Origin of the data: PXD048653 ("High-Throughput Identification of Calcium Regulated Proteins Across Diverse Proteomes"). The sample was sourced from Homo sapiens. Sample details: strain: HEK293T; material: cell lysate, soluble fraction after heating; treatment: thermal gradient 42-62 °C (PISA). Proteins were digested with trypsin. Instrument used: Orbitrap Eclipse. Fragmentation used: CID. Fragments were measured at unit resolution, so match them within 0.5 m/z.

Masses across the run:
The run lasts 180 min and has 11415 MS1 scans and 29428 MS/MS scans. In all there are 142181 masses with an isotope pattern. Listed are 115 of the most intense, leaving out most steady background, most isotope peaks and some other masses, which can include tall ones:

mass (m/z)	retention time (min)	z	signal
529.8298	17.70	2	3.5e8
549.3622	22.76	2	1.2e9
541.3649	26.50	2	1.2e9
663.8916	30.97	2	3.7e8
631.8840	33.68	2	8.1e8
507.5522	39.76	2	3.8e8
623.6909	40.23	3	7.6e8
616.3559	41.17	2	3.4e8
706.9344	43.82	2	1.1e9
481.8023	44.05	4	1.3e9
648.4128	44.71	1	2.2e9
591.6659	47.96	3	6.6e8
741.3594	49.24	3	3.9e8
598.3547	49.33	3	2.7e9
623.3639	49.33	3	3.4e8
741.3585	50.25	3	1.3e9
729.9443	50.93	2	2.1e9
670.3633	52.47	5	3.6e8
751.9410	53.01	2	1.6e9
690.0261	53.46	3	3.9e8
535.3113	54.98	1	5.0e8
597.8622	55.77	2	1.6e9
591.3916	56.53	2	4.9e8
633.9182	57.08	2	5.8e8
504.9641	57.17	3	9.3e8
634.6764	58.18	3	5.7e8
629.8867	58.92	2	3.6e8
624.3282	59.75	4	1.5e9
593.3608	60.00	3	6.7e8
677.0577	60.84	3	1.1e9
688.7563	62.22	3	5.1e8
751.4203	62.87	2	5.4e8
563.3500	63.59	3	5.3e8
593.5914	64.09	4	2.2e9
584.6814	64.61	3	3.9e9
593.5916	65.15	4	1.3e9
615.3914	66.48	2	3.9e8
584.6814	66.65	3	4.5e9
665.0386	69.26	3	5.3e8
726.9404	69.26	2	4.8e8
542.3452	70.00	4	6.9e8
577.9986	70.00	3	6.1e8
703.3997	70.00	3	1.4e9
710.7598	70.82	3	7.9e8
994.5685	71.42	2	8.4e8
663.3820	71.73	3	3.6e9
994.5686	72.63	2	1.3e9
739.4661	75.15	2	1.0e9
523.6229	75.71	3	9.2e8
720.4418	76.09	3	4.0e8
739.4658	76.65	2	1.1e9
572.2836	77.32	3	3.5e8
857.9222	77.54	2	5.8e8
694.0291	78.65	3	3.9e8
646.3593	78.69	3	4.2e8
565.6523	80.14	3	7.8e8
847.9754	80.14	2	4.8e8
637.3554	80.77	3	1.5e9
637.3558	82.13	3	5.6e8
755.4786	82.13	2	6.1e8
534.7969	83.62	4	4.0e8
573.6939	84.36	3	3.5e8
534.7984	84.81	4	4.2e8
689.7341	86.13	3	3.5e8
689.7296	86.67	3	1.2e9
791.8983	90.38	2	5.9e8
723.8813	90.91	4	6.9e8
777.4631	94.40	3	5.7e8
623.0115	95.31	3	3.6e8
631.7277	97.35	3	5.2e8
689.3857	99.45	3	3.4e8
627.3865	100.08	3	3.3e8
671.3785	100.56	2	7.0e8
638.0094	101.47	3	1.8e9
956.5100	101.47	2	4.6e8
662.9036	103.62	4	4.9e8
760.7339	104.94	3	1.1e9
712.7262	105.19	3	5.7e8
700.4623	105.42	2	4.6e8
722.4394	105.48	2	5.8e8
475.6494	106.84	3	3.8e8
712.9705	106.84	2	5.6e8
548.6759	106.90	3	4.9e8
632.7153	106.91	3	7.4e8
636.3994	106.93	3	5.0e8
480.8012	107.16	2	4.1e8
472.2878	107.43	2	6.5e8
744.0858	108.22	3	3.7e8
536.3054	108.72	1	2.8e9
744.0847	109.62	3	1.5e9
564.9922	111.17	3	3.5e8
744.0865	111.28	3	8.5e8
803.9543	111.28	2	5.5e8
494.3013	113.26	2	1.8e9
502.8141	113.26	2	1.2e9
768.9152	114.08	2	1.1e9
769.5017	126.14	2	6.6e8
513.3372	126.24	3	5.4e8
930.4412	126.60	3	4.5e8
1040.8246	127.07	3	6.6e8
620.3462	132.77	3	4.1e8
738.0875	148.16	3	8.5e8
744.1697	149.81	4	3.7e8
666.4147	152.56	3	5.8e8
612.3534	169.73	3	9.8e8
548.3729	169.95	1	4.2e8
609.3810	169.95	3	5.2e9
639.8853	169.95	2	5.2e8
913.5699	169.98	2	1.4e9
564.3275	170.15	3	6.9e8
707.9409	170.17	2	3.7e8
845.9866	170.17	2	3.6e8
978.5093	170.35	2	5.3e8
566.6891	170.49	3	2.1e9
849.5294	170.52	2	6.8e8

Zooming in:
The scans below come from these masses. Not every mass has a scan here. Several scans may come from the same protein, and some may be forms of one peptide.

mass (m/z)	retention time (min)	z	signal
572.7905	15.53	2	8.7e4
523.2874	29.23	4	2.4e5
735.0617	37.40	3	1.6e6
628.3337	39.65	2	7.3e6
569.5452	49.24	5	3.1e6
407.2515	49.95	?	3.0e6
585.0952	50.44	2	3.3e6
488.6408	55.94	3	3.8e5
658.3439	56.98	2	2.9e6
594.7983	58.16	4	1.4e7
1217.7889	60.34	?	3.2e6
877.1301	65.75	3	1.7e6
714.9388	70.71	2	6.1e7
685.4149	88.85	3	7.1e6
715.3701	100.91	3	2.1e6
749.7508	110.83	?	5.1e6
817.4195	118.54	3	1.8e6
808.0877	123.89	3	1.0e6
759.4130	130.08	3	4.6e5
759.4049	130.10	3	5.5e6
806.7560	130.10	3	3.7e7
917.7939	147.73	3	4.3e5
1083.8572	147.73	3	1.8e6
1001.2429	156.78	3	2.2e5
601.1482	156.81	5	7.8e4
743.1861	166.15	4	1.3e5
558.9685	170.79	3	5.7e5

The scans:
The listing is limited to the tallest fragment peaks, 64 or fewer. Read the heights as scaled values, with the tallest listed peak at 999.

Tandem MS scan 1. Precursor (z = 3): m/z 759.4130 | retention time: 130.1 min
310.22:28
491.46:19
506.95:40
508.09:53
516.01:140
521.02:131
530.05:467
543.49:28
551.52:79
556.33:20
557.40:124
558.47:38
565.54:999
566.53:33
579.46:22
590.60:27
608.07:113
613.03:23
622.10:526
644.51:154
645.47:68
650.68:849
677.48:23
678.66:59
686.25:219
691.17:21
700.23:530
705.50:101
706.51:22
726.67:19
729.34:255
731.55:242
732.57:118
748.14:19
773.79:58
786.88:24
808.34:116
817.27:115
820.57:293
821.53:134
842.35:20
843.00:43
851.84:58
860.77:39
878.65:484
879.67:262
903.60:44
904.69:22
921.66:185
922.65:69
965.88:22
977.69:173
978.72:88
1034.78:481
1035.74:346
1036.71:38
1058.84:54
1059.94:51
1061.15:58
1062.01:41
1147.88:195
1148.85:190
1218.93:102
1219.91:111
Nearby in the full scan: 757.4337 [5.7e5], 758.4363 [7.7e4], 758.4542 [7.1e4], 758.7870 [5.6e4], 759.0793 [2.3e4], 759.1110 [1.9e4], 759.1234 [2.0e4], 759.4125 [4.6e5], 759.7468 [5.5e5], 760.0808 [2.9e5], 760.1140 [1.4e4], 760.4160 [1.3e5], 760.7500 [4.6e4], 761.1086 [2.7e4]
What each peak is: 557.40 -> y5, 644.51 -> y6, 731.55 -> y7, 878.65 -> y8, 977.69 -> y9, 1034.78 -> y10, 1147.88 -> y11, 1218.93 -> y12, 678.66 -> y13(2+), 729.34 -> y14(2+), 491.46 -> b1, 590.60 -> b2, 705.50 -> b3, 820.57 -> b4, 921.66 -> b5, 530.05 -> b6(2+), 565.54 -> b7(2+), 622.10 -> b8(2+), 650.68 -> b9(2+), 700.23 -> b10(2+), 773.79 -> b11(2+), 817.27 -> b12(2+), 965.88 -> b15(2+), 903.60 -> b5-H2O, 808.34 -> b12-H2O(2+), 677.48 -> a3, 558.47 -> y5 13C, 645.47 -> y6 13C, 706.51 -> b3 13C, 732.57 -> y7 13C, 821.53 -> b4 13C, 879.67 -> y8 13C, 904.69 -> b5-H2O 13C, 922.65 -> b5 13C, 978.72 -> y9 13C, 1035.74 -> y10 13C
Best hit: (tmtpro)-WVDDTHALGVFSSPITAR - high, 90%
From: Coiled-coil domain-containing protein R3HCC1L (R3HCC1L, Q7Z5L2)

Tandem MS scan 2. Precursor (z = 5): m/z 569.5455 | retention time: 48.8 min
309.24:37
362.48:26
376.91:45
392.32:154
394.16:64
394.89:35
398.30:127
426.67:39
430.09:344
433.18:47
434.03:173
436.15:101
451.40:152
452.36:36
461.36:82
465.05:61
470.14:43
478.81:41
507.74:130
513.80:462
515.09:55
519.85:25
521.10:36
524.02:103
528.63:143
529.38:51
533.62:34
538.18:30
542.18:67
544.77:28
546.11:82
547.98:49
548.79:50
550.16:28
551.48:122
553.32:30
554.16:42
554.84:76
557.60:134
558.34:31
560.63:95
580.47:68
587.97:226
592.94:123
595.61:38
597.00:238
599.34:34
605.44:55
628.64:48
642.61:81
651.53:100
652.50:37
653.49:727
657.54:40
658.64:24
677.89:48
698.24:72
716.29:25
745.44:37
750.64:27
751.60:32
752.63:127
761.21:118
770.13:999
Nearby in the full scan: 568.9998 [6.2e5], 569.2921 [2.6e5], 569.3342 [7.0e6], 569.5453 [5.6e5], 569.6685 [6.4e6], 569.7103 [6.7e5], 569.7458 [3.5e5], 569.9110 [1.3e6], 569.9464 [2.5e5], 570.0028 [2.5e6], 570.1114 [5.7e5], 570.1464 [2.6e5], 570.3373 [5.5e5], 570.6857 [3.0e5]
What each peak is: 451.40 -> y1, 580.47 -> y2, 752.63 -> y4, 592.94 -> y5(2+), 642.61 -> y6(2+), 770.13 -> y9(2+), 513.80 -> y9(3+), 434.03 -> b2(2+), 597.00 -> b5(2+), 653.49 -> b6(2+), 761.21 -> y9-H2O(2+), 452.36 -> y1 13C
Best hit: (tmtpro)-EK(tmtpro)PQTLPSAVK(tmtpro)GDEK(tmtpro) - very high, 99%
From: Nuclear inhibitor of protein phosphatase 1 (PPP1R8, Q12972)

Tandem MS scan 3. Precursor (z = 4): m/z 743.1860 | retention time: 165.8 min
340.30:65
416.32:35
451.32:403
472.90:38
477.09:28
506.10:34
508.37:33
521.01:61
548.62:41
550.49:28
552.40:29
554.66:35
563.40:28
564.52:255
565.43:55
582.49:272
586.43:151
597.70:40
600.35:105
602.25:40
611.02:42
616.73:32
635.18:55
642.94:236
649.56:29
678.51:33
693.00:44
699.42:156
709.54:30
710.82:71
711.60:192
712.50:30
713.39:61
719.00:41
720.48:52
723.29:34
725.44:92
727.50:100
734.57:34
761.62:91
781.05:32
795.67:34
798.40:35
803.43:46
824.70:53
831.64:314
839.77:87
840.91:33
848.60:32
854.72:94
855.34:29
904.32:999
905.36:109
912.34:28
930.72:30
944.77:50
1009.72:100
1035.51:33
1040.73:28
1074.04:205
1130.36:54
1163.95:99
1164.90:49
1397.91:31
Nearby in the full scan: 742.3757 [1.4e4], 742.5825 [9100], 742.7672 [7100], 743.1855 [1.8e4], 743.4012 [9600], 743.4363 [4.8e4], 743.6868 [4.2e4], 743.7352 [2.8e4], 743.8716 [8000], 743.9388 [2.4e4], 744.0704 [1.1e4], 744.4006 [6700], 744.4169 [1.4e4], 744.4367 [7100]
What each peak is: 451.32 -> y1, 564.52 -> y2, 711.60 -> y3, 824.70 -> y4, 1163.95 -> y7, 582.49 -> y7(2+), 554.66 -> b4(2+), 611.02 -> b5(2+), 761.62 -> b8(2+), 854.72 -> b9(2+), 904.32 -> b10(2+), 1074.04 -> b13(2+), 1130.36 -> b14(2+), 565.43 -> y2 13C, 712.50 -> y3 13C, 1164.90 -> y7 13C
Best hit: (tmtpro)-EQIK(tmtpro)LDEGWVPLEIM(ox)IK(tmtpro) - very high, 99%
From: Lupus La protein (SSB, P05455)

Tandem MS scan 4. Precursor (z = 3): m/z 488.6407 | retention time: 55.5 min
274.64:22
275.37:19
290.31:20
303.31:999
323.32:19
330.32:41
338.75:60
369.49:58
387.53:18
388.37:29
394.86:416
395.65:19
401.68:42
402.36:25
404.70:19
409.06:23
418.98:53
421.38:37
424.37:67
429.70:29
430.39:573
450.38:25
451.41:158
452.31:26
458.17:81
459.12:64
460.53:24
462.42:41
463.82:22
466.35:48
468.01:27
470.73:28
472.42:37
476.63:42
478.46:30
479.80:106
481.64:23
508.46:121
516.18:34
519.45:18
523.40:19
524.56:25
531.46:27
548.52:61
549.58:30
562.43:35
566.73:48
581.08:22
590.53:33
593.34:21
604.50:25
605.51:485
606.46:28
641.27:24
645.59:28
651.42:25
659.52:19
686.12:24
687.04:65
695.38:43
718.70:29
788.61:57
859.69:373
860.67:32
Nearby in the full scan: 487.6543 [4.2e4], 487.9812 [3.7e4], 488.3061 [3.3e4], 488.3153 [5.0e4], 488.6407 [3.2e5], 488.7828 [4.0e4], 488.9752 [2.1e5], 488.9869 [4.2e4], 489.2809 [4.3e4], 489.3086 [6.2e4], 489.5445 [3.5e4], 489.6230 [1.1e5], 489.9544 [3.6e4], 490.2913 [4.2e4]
What each peak is: 451.41 -> y1, 508.46 -> y2, 605.51 -> y3, 303.31 -> y3(2+), 531.46 -> b2, 788.61 -> b4, 394.86 -> b4(2+), 859.69 -> b5, 430.39 -> b5(2+), 452.31 -> y1 13C, 606.46 -> y3 13C, 860.67 -> b5 13C
Best hit: (tmtpro)-LLQEAPGK(tmtpro) - very high, 99%
From: DNA-directed RNA polymerase, mitochondrial (POLRMT, O00411)

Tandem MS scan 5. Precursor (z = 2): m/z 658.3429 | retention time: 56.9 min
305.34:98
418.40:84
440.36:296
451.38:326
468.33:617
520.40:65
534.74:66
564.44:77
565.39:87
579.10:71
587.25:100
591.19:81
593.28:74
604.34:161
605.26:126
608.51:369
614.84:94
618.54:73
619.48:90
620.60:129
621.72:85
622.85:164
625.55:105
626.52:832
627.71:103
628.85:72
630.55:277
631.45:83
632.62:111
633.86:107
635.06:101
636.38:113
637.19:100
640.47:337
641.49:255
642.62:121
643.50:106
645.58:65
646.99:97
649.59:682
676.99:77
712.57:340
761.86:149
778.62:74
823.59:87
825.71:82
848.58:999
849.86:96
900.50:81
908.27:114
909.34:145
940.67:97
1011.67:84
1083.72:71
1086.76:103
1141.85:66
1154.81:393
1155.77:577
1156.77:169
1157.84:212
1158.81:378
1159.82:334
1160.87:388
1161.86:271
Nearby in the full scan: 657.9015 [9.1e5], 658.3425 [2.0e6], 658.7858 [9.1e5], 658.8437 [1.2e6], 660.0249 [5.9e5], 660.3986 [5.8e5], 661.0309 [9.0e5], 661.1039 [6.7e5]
What each peak is: 604.34 -> y5, 848.58 -> y7, 468.33 -> b1, 565.39 -> b2, 712.57 -> b3, 940.67 -> b5, 1141.85 -> b7, 440.36 -> a1, 649.59 -> precursor-H2O(2+)
Best hit: (tmtpro)-YPFPMSNR - high, 90%
From: Phosphatidylcholine transfer protein (PCTP, Q9UKL6)

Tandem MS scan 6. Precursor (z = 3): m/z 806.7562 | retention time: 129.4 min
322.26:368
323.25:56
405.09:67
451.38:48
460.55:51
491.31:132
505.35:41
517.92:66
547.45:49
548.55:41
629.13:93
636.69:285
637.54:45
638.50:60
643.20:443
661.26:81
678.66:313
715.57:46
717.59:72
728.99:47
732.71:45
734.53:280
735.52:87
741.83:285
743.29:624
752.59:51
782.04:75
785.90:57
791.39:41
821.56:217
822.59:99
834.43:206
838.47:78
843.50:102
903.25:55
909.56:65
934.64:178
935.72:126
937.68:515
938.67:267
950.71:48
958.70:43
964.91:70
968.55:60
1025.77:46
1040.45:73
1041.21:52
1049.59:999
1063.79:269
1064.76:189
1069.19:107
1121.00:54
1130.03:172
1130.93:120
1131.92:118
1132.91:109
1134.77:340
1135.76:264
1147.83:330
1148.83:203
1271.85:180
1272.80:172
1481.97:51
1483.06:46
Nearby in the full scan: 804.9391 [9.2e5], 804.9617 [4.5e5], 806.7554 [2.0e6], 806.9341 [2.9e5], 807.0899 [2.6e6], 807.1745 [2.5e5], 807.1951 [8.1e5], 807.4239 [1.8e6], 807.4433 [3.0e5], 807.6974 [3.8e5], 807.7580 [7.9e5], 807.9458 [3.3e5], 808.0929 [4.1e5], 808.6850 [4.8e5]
What each peak is: 322.26 -> y2, 734.53 -> y6, 821.56 -> y7, 934.64 -> y8, 1063.79 -> y9, 1134.77 -> y10, 1271.85 -> y11, 636.69 -> y11(2+), 1481.97 -> y13, 741.83 -> y13(2+), 964.91 -> y17(2+), 491.31 -> b1, 638.50 -> b2, 752.59 -> b3, 937.68 -> b5, 1147.83 -> b7, 643.20 -> b8(2+), 678.66 -> b9(2+), 743.29 -> b10(2+), 717.59 -> y6-NH3, 732.71 -> y13-H2O(2+), 834.43 -> y15(2+) or b12-H2O(2+), 822.59 -> y7 13C, 935.72 -> y8 13C, 938.67 -> b5 13C, 1064.76 -> y9 13C, 1135.76 -> y10 13C, 1148.83 -> b7 13C, 1272.80 -> y11 13C, 1483.06 -> y13 13C
Best hit: (tmtpro)-WFNGQPIHAELSPVTDFR - very high, 99%
From: Splicing factor U2AF 35 kDa subunit (U2AF1, Q01081)

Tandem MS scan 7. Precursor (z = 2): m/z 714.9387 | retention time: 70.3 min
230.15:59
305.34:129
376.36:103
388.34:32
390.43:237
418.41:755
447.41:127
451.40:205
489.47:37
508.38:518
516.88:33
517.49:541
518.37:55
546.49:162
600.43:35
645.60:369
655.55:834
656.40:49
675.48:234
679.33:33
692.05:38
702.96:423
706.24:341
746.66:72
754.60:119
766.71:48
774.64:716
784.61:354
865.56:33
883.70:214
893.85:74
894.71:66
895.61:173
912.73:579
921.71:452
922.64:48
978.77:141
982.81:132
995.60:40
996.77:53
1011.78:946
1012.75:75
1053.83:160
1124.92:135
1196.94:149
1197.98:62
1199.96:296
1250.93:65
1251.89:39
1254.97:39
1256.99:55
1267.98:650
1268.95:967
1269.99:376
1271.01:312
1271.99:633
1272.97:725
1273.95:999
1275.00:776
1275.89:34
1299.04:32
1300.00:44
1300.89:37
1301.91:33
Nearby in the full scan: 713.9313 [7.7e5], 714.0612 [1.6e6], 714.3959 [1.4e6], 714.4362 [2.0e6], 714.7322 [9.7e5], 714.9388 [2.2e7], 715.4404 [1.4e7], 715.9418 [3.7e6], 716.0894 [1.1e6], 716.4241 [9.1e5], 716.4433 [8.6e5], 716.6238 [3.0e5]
What each peak is: 451.40 -> y1, 508.38 -> y2, 655.55 -> y3, 784.61 -> y4, 912.73 -> y5, 1011.78 -> y6, 418.41 -> b1, 517.49 -> b2, 645.60 -> b3, 774.64 -> b4, 921.71 -> b5, 978.77 -> b6, 766.71 -> y4-H2O, 895.61 -> y5-NH3, 390.43 -> a1, 489.47 -> a2, 746.66 -> a4, 706.24 -> precursor-H2O(2+), 518.37 -> b2 13C, 656.40 -> y3 13C, 922.64 -> b5 13C, 1012.75 -> y6 13C
Best hit: (tmtpro)-IVQEFGK(tmtpro) - high, 90%

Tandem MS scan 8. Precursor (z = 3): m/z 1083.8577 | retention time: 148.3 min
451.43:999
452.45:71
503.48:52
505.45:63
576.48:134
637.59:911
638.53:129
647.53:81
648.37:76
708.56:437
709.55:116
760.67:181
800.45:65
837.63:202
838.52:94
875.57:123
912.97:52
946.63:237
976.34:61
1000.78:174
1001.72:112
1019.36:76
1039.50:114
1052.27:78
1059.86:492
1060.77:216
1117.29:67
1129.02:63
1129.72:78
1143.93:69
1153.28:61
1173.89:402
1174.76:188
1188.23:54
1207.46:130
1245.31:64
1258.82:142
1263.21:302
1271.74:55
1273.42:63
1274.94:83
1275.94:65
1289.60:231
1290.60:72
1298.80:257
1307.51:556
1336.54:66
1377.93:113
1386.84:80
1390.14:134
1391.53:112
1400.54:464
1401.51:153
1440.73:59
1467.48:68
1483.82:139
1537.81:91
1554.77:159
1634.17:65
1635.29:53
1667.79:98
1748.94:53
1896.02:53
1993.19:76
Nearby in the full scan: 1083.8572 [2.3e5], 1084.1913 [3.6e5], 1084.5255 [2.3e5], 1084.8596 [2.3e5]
What each peak is: 451.43 -> y1, 637.59 -> y2, 708.56 -> y3, 837.63 -> y4, 1000.78 -> y5, 1129.72 -> y6, 1258.82 -> y7, 1188.23 -> y17(2+), 505.45 -> b2, 576.48 -> b3, 647.53 -> b4, 760.67 -> b5, 875.57 -> b6, 946.63 -> b7, 1059.86 -> b8, 1173.89 -> b9, 1274.94 -> b10, 1634.17 -> b13, 1207.46 -> b19(2+), 1271.74 -> b20(2+), 1307.51 -> b21(2+), 1400.54 -> b22(2+), 1052.27 -> b17-H2O(2+), 1391.53 -> b22-H2O(2+), 452.45 -> y1 13C, 638.53 -> y2 13C, 709.55 -> y3 13C, 838.52 -> y4 13C, 1001.72 -> y5 13C, 1060.77 -> b8 13C, 1174.76 -> b9 13C, 1275.94 -> b10 13C, 1635.29 -> b13 13C
Best hit: (tmtpro)-SLAALDALNTDDENDEEEYEAWK(tmtpro) - very high, 99%
From: Microfibrillar-associated protein 1 (MFAP1, P55081)

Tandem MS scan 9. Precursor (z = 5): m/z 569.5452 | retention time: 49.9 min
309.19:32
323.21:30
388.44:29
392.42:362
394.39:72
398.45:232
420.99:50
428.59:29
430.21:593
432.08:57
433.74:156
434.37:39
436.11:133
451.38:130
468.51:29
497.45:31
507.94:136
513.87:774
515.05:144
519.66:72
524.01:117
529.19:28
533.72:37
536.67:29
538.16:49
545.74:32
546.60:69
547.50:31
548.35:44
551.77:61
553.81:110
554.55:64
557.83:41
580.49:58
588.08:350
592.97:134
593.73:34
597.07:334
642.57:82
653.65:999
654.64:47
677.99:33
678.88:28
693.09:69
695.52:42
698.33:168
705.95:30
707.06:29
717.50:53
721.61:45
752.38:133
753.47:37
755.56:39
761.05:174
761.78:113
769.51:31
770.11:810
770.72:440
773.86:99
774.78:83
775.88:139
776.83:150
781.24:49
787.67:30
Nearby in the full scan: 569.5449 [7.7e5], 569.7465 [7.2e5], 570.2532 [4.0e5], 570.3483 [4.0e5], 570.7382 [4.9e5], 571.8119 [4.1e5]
The same precursor as scan 2. Recurring here: scan 2's b6(2+), y1, y2, y4, y5(2+), y6(2+), y9(2+) and y9(3+).
What each peak is: 451.38 -> y1, 580.49 -> y2, 695.52 -> y3, 752.38 -> y4, 592.97 -> y5(2+), 642.57 -> y6(2+), 770.11 -> y9(2+), 513.87 -> y9(3+), 433.74 -> b2(2+), 597.07 -> b5(2+), 653.65 -> b6(2+), 698.33 -> b11(3+), 761.05 -> y9-H2O(2+), 753.47 -> y4 13C
Best hit: (tmtpro)-EK(tmtpro)PQTLPSAVK(tmtpro)GDEK(tmtpro) - very high, 99%
From: Nuclear inhibitor of protein phosphatase 1 (PPP1R8, Q12972)

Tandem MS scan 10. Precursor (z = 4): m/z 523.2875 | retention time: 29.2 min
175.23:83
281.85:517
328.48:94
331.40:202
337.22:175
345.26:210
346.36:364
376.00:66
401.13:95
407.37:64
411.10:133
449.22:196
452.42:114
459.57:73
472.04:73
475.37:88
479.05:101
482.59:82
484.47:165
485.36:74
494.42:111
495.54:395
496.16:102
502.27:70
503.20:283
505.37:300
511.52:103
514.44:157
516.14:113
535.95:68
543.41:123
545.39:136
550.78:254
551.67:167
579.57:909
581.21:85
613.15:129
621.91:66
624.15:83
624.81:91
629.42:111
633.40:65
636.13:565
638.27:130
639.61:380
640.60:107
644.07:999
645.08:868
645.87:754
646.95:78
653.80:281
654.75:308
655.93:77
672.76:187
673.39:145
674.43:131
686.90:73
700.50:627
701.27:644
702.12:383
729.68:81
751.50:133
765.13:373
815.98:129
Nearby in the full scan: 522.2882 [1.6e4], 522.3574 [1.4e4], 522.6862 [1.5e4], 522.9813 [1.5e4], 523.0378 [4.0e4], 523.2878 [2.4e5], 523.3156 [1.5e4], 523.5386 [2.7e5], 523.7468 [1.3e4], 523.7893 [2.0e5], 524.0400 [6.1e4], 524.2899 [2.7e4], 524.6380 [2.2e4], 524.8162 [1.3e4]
What each peak is: 175.23 -> y1, 331.40 -> y2, 475.37 -> y4, 281.85 -> y5(2+), 346.36 -> y6(2+), 495.54 -> y9(2+), 624.81 -> y12(2+), 672.76 -> y13(2+), 449.22 -> y13(3+), 701.27 -> y14(2+), 345.26 -> b3(2+), 494.42 -> b7(2+), 550.78 -> b8(2+), 579.57 -> b9(2+), 636.13 -> b10(2+), 700.50 -> b11(2+), 765.13 -> b12(2+), 639.61 -> b16(3+), 543.41 -> b2-NH3 or y10-H2O(2+)
Best hit: (tmtpro)-RVEGPGSLGLEESGSRR - very high, 99%
From: Nuclear inhibitor of protein phosphatase 1 (PPP1R8, Q12972)

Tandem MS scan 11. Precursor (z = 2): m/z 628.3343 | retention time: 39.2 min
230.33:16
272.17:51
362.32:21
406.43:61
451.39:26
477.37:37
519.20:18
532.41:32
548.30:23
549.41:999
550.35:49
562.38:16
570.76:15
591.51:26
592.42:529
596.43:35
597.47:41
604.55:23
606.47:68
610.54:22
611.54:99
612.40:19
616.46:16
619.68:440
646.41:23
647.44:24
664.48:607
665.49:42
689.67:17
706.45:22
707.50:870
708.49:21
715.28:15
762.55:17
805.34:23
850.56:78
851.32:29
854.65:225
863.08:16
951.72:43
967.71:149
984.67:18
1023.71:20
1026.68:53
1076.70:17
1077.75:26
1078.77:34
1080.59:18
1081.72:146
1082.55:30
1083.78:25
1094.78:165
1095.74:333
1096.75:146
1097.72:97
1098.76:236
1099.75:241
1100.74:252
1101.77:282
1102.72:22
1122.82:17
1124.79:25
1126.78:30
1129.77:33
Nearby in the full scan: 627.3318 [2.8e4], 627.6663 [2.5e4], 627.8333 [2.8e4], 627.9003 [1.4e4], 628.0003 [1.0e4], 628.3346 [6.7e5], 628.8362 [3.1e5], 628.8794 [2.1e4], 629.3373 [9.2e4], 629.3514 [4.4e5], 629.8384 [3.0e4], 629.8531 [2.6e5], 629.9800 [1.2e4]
What each peak is: 549.41 -> y4, 664.48 -> y5, 850.56 -> y7, 406.43 -> b1, 477.37 -> b2, 592.42 -> b3, 707.50 -> b4, 854.65 -> b5, 967.71 -> b6, 1081.72 -> b7, 532.41 -> y4-NH3, 646.41 -> y5-H2O, 647.44 -> y5-NH3, 619.68 -> precursor-H2O(2+), 550.35 -> y4 13C, 665.49 -> y5 13C, 708.49 -> b4 13C, 1082.55 -> b7 13C
Best hit: (tmtpro)-TADDFLNR - very high, 99%
From: Cyclin-H (CCNH, P51946)

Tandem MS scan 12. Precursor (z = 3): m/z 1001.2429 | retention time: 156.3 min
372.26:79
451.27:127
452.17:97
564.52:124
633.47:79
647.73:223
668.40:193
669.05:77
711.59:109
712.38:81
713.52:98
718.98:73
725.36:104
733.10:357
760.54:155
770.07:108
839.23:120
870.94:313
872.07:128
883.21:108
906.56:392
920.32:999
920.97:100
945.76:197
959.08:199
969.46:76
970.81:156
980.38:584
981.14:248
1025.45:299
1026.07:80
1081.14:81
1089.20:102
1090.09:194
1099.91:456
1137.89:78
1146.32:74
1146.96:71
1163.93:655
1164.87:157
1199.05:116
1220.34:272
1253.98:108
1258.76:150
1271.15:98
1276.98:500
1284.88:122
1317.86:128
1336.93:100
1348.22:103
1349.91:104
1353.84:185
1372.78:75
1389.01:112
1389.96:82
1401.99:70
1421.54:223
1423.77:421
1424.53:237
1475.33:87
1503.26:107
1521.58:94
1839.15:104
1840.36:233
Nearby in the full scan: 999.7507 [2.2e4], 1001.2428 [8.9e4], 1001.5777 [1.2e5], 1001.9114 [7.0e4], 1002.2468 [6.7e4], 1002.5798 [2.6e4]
Relative to scan 3, the neutral mass is about 31.99 Da heavier. Shared peaks include scan 3's y1, y2 and y3. Shifted by that mass, divided by the ion's charge: that scan's b9(2+) to 870.94, b10(2+) to 920.32, b13(2+) to 1090.09, b14(2+) to 1146.32.
What each peak is: 451.27 -> y1, 564.52 -> y2, 711.59 -> y3, 1284.88 -> y16(2+), 668.40 -> b6(2+), 733.10 -> b7(2+), 870.94 -> b9(2+), 1839.15 -> b10, 920.32 -> b10(2+), 1025.45 -> b12(2+), 1090.09 -> b13(2+), 1146.32 -> b14(2+), 760.54 -> y10-H2O(2+), 1317.86 -> b6-H2O, 1163.93 -> y7 or y14(2+)
Best hit: (tmtpro)-EQIK(tmtpro)LDEGW(diox)VPLEIM(ox)IK(tmtpro) - high, 85%
From: Lupus La protein (SSB, P05455)

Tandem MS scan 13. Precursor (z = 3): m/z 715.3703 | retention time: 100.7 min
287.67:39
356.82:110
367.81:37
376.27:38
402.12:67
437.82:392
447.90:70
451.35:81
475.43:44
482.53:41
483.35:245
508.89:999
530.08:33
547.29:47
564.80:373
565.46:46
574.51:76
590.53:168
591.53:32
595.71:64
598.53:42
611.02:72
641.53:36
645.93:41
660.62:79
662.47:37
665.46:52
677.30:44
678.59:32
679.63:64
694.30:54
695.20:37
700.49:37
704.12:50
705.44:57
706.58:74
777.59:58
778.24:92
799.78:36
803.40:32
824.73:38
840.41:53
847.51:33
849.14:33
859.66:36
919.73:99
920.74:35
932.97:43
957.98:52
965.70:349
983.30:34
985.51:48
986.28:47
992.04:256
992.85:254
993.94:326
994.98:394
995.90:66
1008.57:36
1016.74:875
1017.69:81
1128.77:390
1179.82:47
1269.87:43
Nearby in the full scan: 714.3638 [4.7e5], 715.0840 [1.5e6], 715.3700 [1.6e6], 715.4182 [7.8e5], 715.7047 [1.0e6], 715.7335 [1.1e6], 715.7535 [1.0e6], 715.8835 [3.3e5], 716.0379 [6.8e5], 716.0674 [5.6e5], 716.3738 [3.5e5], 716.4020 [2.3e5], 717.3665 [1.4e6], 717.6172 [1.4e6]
What each peak is: 919.73 -> y9, 1016.74 -> y10, 508.89 -> y10(2+), 1179.82 -> y11, 590.53 -> y11(2+), 475.43 -> b2, 574.51 -> b3, 965.70 -> b6, 483.35 -> b6(2+), 1128.77 -> b7, 849.14 -> b13(2+), 451.35 -> y9-H2O(2+), 920.74 -> y9 13C, 1017.69 -> y10 13C
Best hit: (tmtpro)-GLVC(cam)C(cam)AYPPGAFVSVSR - very high, 99%
From: Phospholipase A-2-activating protein (PLAA, Q9Y263)

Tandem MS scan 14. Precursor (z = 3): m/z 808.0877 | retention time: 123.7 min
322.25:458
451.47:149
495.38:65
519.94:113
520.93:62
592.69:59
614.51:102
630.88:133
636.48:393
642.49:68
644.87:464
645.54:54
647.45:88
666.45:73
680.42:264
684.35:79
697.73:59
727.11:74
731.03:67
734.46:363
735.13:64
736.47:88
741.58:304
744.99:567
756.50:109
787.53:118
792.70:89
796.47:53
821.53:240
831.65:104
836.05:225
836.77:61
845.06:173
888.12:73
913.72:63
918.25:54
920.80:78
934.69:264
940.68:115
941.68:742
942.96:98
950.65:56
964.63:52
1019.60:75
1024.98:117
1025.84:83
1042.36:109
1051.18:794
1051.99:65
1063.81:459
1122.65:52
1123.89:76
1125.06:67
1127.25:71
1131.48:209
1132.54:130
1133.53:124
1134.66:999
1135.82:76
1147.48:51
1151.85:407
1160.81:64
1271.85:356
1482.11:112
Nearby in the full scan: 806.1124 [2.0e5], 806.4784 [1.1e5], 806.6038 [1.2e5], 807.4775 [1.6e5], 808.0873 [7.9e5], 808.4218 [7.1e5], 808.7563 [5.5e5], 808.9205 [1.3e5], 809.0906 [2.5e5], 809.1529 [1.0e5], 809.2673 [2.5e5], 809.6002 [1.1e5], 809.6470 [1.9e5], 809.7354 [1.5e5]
Compared with scan 6, the neutral mass is about 3.99 Da heavier. Shared peaks include scan 6's y8, y9, y10, y11, y11(2+), y13, y13(2+) and y17(2+). Shifted by that mass: that scan's b1 to 495.38, b2 to 642.49, b3 to 756.50, b5 to 941.68, b7 to 1151.85.
What each peak is: 322.25 -> y2, 734.46 -> y6, 821.53 -> y7, 934.69 -> y8, 1063.81 -> y9, 1134.66 -> y10, 1271.85 -> y11, 636.48 -> y11(2+), 1482.11 -> y13, 741.58 -> y13(2+), 964.63 -> y17(2+), 495.38 -> b1, 642.49 -> b2, 756.50 -> b3, 941.68 -> b5, 519.94 -> b6(2+), 1151.85 -> b7, 644.87 -> b8(2+), 680.42 -> b9(2+), 744.99 -> b10(2+), 845.06 -> b12(2+), 942.96 -> b14(2+), 1051.18 -> b16(2+), 792.70 -> b11-H2O(2+), 836.05 -> b12-H2O(2+), 1042.36 -> b16-H2O(2+), 614.51 -> a2, 913.72 -> a5, 1123.89 -> a7, 1135.82 -> y10 13C
Best hit: (tmtpro)-W(kyn)FNGQPIHAELSPVTDFR - high, 90%
From: Splicing factor U2AF 35 kDa subunit (U2AF1, Q01081)

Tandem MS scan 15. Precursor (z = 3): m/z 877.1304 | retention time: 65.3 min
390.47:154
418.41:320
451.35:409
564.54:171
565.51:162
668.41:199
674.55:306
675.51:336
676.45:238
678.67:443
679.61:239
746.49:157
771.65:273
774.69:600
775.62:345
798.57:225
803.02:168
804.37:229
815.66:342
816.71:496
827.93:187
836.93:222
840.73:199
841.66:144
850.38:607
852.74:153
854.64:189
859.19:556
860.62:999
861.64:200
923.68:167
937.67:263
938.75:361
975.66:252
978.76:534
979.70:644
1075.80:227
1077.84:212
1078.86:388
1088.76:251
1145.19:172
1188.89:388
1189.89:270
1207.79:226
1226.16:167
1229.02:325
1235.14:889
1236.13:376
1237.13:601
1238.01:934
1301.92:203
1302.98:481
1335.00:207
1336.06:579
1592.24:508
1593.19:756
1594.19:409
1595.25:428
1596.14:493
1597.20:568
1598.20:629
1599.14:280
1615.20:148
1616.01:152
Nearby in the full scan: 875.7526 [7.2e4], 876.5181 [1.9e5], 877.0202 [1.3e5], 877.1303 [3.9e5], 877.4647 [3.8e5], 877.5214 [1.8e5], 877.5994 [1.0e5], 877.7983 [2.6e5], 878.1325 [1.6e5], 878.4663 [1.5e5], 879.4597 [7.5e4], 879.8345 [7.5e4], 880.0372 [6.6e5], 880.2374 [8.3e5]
What each peak is: 674.55 -> y6, 860.62 -> y8, 975.66 -> y9, 1088.76 -> y10, 804.37 -> y12(2+), 923.68 -> b5, 771.65 -> b8(2+), 827.93 -> b9(2+), 978.76 -> b12(2+), 861.64 -> y8 13C
Best hit: (tmtpro)-C(cam)EVTEVSK(tmtpro)LDGEASINNR - high, 90%
From: Activator of 90 kDa heat shock protein ATPase homolog 1 (AHSA1, O95433)

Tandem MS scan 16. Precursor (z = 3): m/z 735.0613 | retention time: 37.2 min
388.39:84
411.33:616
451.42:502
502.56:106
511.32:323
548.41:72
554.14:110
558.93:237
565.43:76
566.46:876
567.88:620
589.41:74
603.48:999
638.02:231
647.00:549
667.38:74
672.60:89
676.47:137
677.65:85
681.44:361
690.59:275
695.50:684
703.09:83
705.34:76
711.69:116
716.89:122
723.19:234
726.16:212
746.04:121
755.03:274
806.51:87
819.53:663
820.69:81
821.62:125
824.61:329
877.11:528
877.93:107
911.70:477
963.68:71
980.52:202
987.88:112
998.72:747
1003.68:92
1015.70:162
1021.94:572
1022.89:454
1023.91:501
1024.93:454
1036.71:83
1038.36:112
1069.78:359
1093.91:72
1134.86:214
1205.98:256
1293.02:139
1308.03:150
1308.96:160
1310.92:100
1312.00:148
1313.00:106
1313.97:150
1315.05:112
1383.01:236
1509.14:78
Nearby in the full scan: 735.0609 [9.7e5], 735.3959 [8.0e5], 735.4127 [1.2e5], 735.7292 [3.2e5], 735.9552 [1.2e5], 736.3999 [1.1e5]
What each peak is: 451.42 -> y1, 566.46 -> y2, 695.50 -> y3, 824.61 -> y4, 911.70 -> y5, 998.72 -> y6, 1069.78 -> y7, 1383.01 -> y10, 821.62 -> b5, 411.33 -> b5(2+), 1021.94 -> b7, 511.32 -> b7(2+), 1134.86 -> b8, 567.88 -> b8(2+), 1205.98 -> b9, 603.48 -> b9(2+), 1293.02 -> b10, 647.00 -> b10(2+), 690.59 -> b11(2+), 1509.14 -> b12, 755.03 -> b12(2+), 819.53 -> b13(2+), 877.11 -> b14(2+), 548.41 -> y2-H2O, 1003.68 -> b7-H2O, 502.56 -> b7-H2O(2+), 638.02 -> b10-H2O(2+), 1022.89 -> b7 13C
Best hit: (tmtpro)-RASSDLSIASSEEDK(tmtpro) - very high, 99%
From: STE20-like serine/threonine-protein kinase (SLK, Q9H2G2)

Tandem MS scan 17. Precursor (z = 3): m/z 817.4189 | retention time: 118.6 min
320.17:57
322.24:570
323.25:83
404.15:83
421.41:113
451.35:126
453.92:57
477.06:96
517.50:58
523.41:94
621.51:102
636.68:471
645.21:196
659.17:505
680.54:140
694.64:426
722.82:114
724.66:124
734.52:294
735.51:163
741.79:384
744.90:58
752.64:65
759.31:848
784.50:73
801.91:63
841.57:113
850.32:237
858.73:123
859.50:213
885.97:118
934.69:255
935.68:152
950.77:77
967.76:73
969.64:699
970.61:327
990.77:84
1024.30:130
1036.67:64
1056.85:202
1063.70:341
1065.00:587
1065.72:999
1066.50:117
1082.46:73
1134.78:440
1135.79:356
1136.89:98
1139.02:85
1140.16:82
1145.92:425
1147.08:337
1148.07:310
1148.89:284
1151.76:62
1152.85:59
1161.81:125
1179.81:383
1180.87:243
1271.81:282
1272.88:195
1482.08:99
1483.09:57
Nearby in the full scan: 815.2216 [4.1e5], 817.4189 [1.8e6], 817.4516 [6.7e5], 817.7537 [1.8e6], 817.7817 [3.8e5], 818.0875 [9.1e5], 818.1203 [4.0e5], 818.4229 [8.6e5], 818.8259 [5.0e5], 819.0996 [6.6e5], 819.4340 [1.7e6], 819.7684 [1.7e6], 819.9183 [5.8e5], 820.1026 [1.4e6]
Against scan 6, the neutral mass is about 31.99 Da heavier. Recurring here: that scan's y2, y6, y8, y9, y10, y11, y11(2+) and y13(2+). Shifted by that mass, divided by the ion's charge: that scan's b1 to 523.41, b3 to 784.50, b5 to 969.64, b7 to 1179.81, b8(2+) to 659.17.
What each peak is: 322.24 -> y2, 734.52 -> y6, 934.69 -> y8, 1063.70 -> y9, 1134.78 -> y10, 1271.81 -> y11, 636.68 -> y11(2+), 741.79 -> y13(2+), 523.41 -> b1, 784.50 -> b3, 841.57 -> b4, 421.41 -> b4(2+), 969.64 -> b5, 1179.81 -> b7, 659.17 -> b8(2+), 694.64 -> b9(2+), 759.31 -> b10(2+), 1065.00 -> b16(2+), 1139.02 -> b17(2+), 1161.81 -> b7-H2O, 850.32 -> b12-H2O(2+), 1151.76 -> a7, 735.51 -> y6 13C, 935.68 -> y8 13C, 970.61 -> b5 13C, 1135.79 -> y10 13C, 1180.87 -> b7 13C, 1272.88 -> y11 13C
Best hit: (tmtpro)-W(diox)FNGQPIHAELSPVTDFR - high, 85%
From: Splicing factor U2AF 35 kDa subunit (U2AF1, Q01081)

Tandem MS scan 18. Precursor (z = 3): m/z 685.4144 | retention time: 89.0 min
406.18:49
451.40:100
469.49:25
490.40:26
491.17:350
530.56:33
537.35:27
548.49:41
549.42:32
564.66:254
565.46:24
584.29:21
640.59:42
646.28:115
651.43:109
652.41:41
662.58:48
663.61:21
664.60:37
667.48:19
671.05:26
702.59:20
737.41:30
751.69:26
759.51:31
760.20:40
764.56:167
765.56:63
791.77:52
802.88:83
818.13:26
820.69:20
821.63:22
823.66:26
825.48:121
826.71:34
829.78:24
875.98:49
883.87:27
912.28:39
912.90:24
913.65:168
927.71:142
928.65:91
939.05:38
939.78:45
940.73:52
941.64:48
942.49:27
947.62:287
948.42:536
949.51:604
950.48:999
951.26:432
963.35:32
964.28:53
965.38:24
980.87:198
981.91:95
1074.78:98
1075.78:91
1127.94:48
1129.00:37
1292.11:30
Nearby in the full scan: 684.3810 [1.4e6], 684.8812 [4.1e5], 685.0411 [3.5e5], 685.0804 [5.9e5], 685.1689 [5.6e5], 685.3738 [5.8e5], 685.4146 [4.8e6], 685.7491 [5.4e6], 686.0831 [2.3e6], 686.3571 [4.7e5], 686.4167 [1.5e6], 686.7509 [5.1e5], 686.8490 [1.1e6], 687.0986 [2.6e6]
What each peak is: 451.40 -> y1, 883.87 -> y2, 980.87 -> y3, 491.17 -> y3(2+), 1127.94 -> y4, 564.66 -> y4(2+), 646.28 -> y5(2+), 702.59 -> y6(2+), 759.51 -> y7(2+), 825.48 -> y8(2+), 537.35 -> b2, 651.43 -> b3, 764.56 -> b4, 927.71 -> b5, 1074.78 -> b6, 802.88 -> b8(2+), 652.41 -> b3 13C, 765.56 -> b4 13C, 928.65 -> b5 13C, 981.91 -> y3 13C, 1129.00 -> y4 13C
Best hit: (tmtpro)-TMNIYFPK(tmtpro)K(tmtpro) - very high, 99%
From: Phospholipase A-2-activating protein (PLAA, Q9Y263)

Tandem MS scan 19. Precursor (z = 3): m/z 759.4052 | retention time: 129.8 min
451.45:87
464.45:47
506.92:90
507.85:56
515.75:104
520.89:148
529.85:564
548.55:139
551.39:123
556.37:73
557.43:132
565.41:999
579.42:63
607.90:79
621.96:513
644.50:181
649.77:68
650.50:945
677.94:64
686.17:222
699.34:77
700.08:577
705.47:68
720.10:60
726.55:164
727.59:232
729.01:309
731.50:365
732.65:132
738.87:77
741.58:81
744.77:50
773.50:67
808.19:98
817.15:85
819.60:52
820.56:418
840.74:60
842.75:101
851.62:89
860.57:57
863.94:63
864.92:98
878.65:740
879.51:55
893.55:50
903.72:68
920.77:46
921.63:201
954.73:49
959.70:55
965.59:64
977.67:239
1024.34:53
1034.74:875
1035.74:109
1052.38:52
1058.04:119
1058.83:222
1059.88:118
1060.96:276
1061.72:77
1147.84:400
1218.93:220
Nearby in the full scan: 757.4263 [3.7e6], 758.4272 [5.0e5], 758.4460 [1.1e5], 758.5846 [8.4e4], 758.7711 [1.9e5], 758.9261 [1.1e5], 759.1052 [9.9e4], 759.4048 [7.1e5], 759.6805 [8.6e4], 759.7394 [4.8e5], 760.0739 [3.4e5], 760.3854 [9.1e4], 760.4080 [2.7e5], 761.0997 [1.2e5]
The same precursor as scan 1 and at about the same time. Shared peaks include scan 1's y6, y7, y8, y9, y10, y11, y12 and y14(2+).
What each peak is: 557.43 -> y5, 644.50 -> y6, 731.50 -> y7, 878.65 -> y8, 977.67 -> y9, 1034.74 -> y10, 1147.84 -> y11, 1218.93 -> y12, 729.01 -> y14(2+), 705.47 -> b3, 820.56 -> b4, 921.63 -> b5, 529.85 -> b6(2+), 565.41 -> b7(2+), 621.96 -> b8(2+), 650.50 -> b9(2+), 700.08 -> b10(2+), 773.50 -> b11(2+), 817.15 -> b12(2+), 965.59 -> b15(2+), 959.70 -> y9-H2O, 720.10 -> y14-H2O(2+), 808.19 -> b12-H2O(2+), 851.62 -> b13-H2O(2+), 732.65 -> y7 13C, 879.51 -> y8 13C, 1035.74 -> y10 13C
Best hit: (tmtpro)-WVDDTHALGVFSSPITAR - very high, 99%
From: Coiled-coil domain-containing protein R3HCC1L (R3HCC1L, Q7Z5L2)

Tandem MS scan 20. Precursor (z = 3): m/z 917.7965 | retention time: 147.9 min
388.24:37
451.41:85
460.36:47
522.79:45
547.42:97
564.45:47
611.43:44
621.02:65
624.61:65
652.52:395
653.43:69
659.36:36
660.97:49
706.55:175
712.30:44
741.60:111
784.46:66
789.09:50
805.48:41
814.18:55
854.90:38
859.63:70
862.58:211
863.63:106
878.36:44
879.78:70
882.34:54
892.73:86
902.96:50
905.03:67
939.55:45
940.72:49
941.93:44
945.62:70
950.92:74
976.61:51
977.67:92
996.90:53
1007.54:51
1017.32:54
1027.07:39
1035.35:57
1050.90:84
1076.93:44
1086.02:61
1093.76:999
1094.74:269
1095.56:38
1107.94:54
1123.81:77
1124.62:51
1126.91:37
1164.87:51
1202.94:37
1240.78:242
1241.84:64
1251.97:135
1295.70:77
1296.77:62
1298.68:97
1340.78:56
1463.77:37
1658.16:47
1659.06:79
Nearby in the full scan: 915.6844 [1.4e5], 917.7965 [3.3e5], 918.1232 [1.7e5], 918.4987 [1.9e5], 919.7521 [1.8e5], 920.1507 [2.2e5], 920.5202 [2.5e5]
What each peak is: no assignments
Best hit: not identified

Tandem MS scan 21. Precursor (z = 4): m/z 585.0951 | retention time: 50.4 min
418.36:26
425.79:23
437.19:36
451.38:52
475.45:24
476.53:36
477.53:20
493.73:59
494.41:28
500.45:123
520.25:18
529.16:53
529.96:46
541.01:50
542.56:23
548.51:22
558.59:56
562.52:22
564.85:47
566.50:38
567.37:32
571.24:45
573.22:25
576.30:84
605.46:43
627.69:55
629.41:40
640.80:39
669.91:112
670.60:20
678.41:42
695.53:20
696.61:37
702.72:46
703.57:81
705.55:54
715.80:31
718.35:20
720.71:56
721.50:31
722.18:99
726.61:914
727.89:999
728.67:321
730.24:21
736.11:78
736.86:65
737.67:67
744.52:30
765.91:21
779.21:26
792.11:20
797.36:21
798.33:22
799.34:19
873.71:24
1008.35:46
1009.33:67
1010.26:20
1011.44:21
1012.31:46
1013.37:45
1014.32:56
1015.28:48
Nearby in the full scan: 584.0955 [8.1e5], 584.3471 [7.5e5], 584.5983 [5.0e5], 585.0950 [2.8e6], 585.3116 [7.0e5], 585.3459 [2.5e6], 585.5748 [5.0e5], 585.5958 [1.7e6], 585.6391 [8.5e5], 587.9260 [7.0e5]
What each peak is: 500.45 -> y6(2+), 418.36 -> b1, 669.91 -> b6(2+), 722.18 -> b11(3+)
Best hit: (tmtpro)-IK(tmtpro)TEEEAFSSK(tmtpro)R - high, 90%
From: DCN1-like protein 4 (DCUN1D4, Q92564)

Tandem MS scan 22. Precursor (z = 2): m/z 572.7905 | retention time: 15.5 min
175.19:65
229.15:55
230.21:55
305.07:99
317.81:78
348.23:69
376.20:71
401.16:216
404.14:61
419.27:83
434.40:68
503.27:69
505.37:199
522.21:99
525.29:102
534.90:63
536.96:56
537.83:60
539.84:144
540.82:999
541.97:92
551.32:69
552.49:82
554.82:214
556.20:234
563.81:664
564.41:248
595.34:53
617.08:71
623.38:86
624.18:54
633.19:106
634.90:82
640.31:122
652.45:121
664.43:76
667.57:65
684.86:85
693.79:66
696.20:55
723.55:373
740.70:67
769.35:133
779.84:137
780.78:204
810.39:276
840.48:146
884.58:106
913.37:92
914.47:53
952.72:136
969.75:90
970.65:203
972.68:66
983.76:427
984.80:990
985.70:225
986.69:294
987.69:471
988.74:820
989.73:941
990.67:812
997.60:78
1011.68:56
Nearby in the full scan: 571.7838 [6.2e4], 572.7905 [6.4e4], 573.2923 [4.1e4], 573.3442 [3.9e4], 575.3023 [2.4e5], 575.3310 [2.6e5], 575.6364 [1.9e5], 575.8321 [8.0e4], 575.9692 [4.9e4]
What each peak is: 175.19 -> y1, 640.31 -> y5, 769.35 -> y6, 376.20 -> b1, 505.37 -> b2, 652.45 -> b3, 723.55 -> b4, 810.39 -> b5, 970.65 -> b6, 404.14 -> y3-H2O, 623.38 -> y5-NH3, 348.23 -> a1, 563.81 -> precursor-H2O(2+)
Best hit: (tmtpro)-AEFASC(cam)R - very high, 98%
From: VPS35 endosomal protein-sorting factor-like (VPS35L, Q7Z3J2)

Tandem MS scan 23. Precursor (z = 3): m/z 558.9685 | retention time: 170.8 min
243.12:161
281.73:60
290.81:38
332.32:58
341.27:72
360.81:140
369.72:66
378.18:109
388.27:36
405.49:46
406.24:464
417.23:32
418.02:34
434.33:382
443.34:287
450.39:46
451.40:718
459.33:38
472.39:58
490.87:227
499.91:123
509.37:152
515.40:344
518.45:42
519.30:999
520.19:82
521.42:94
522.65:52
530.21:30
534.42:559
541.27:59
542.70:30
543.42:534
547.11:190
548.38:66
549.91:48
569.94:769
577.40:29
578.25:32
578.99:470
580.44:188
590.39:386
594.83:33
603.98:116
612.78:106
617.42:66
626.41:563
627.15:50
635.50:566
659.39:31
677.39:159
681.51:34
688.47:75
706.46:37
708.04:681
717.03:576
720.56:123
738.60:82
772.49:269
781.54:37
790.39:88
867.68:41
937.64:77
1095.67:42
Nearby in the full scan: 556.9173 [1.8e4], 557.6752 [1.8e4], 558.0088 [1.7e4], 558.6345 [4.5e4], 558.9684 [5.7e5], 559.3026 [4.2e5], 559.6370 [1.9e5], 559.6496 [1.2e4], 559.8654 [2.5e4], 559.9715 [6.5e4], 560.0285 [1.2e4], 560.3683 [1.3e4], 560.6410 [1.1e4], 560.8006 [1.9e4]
What each peak is: 451.40 -> y1, 580.44 -> y2, 290.81 -> y2(2+), 681.51 -> y3, 341.27 -> y3(2+), 738.60 -> y4, 443.34 -> y5(2+), 499.91 -> y6(2+), 543.42 -> y7(2+), 578.99 -> y8(2+), 635.50 -> y9(2+), 717.03 -> y10(2+), 781.54 -> y11(2+), 243.12 -> b2, 406.24 -> b3, 519.30 -> b4, 590.39 -> b5, 677.39 -> b6, 790.39 -> b7, 937.64 -> b8, 1095.67 -> b10, 548.38 -> b10(2+), 612.78 -> b11(2+), 434.33 -> y1-NH3, 720.56 -> y4-H2O, 490.87 -> y6-H2O(2+), 388.27 -> b3-H2O, 659.39 -> b6-H2O, 603.98 -> b11-H2O(2+), 378.18 -> a3, 772.49 -> b7-H2O or y11-H2O(2+), 520.19 -> b4 13C
Best hit: (ac)-AEYLASIFGTEK(tmtpro) - very high, 99%
From: Splicing factor U2AF 35 kDa subunit (U2AF1, Q01081) (or a close relative)

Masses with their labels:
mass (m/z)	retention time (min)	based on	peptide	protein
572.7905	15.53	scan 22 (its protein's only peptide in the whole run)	(tmtpro)-AEFASC(cam)R	VPS35L (rests on one peptide)
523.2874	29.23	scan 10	(tmtpro)-RVEGPGSLGLEESGSRR	PPP1R8
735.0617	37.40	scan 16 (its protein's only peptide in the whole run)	(tmtpro)-RASSDLSIASSEEDK(tmtpro)	SLK (rests on one peptide)
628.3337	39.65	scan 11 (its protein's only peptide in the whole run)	(tmtpro)-TADDFLNR	CCNH (rests on one peptide)
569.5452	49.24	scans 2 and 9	(tmtpro)-EK(tmtpro)PQTLPSAVK(tmtpro)GDEK(tmtpro)	PPP1R8
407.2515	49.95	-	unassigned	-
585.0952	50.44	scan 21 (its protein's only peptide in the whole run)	(tmtpro)-IK(tmtpro)TEEEAFSSK(tmtpro)R	DCUN1D4 (rests on one peptide)
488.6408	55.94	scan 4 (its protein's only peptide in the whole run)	(tmtpro)-LLQEAPGK(tmtpro)	POLRMT (rests on one peptide)
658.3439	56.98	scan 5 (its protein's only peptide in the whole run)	(tmtpro)-YPFPMSNR	PCTP (rests on one peptide)
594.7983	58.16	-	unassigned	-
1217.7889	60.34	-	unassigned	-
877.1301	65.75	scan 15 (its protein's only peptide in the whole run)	(tmtpro)-C(cam)EVTEVSK(tmtpro)LDGEASINNR	AHSA1 (rests on one peptide)
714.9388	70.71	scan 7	(tmtpro)-IVQEFGK(tmtpro)	-
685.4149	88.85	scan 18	(tmtpro)-TMNIYFPK(tmtpro)K(tmtpro)	PLAA
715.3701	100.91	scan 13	(tmtpro)-GLVC(cam)C(cam)AYPPGAFVSVSR	PLAA
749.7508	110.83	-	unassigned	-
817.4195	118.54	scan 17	(tmtpro)-W(diox)FNGQPIHAELSPVTDFR	U2AF1
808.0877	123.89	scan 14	(tmtpro)-W(kyn)FNGQPIHAELSPVTDFR	U2AF1
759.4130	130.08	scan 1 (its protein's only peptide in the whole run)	(tmtpro)-WVDDTHALGVFSSPITAR	R3HCC1L (rests on one peptide)
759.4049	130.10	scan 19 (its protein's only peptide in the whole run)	(tmtpro)-WVDDTHALGVFSSPITAR	R3HCC1L (rests on one peptide)
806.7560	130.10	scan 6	(tmtpro)-WFNGQPIHAELSPVTDFR	U2AF1
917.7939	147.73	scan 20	unassigned	-
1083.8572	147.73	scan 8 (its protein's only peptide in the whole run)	(tmtpro)-SLAALDALNTDDENDEEEYEAWK(tmtpro)	MFAP1 (rests on one peptide)
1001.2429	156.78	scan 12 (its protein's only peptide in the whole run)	(tmtpro)-EQIK(tmtpro)LDEGW(diox)VPLEIM(ox)IK(tmtpro)	SSB (rests on one peptide)
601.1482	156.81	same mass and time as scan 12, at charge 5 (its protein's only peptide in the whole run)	(tmtpro)-EQIK(tmtpro)LDEGW(diox)VPLEIM(ox)IK(tmtpro)	SSB (rests on one peptide)
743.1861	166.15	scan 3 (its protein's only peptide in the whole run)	(tmtpro)-EQIK(tmtpro)LDEGWVPLEIM(ox)IK(tmtpro)	SSB (rests on one peptide)
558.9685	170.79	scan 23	(ac)-AEYLASIFGTEK(tmtpro)	U2AF1 (or a close relative)

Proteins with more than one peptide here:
- Scans 2, 9 and 10: 2 peptides of Nuclear inhibitor of protein phosphatase 1 (PPP1R8, Q12972). These scans cover residues 128-142 and 237-253 of its 351 residues.
- Scans 6, 14, 17 and 23: 2 peptides of Splicing factor U2AF 35 kDa subunit (U2AF1, Q01081). These scans cover residues 2-13 and 134-151 of its 240 residues. 1 of the peptides could also come from a close relative.
- Scans 13 and 18: 2 peptides of Phospholipase A-2-activating protein (PLAA, Q9Y263). These scans cover residues 23-39 and 530-538 of its 795 residues.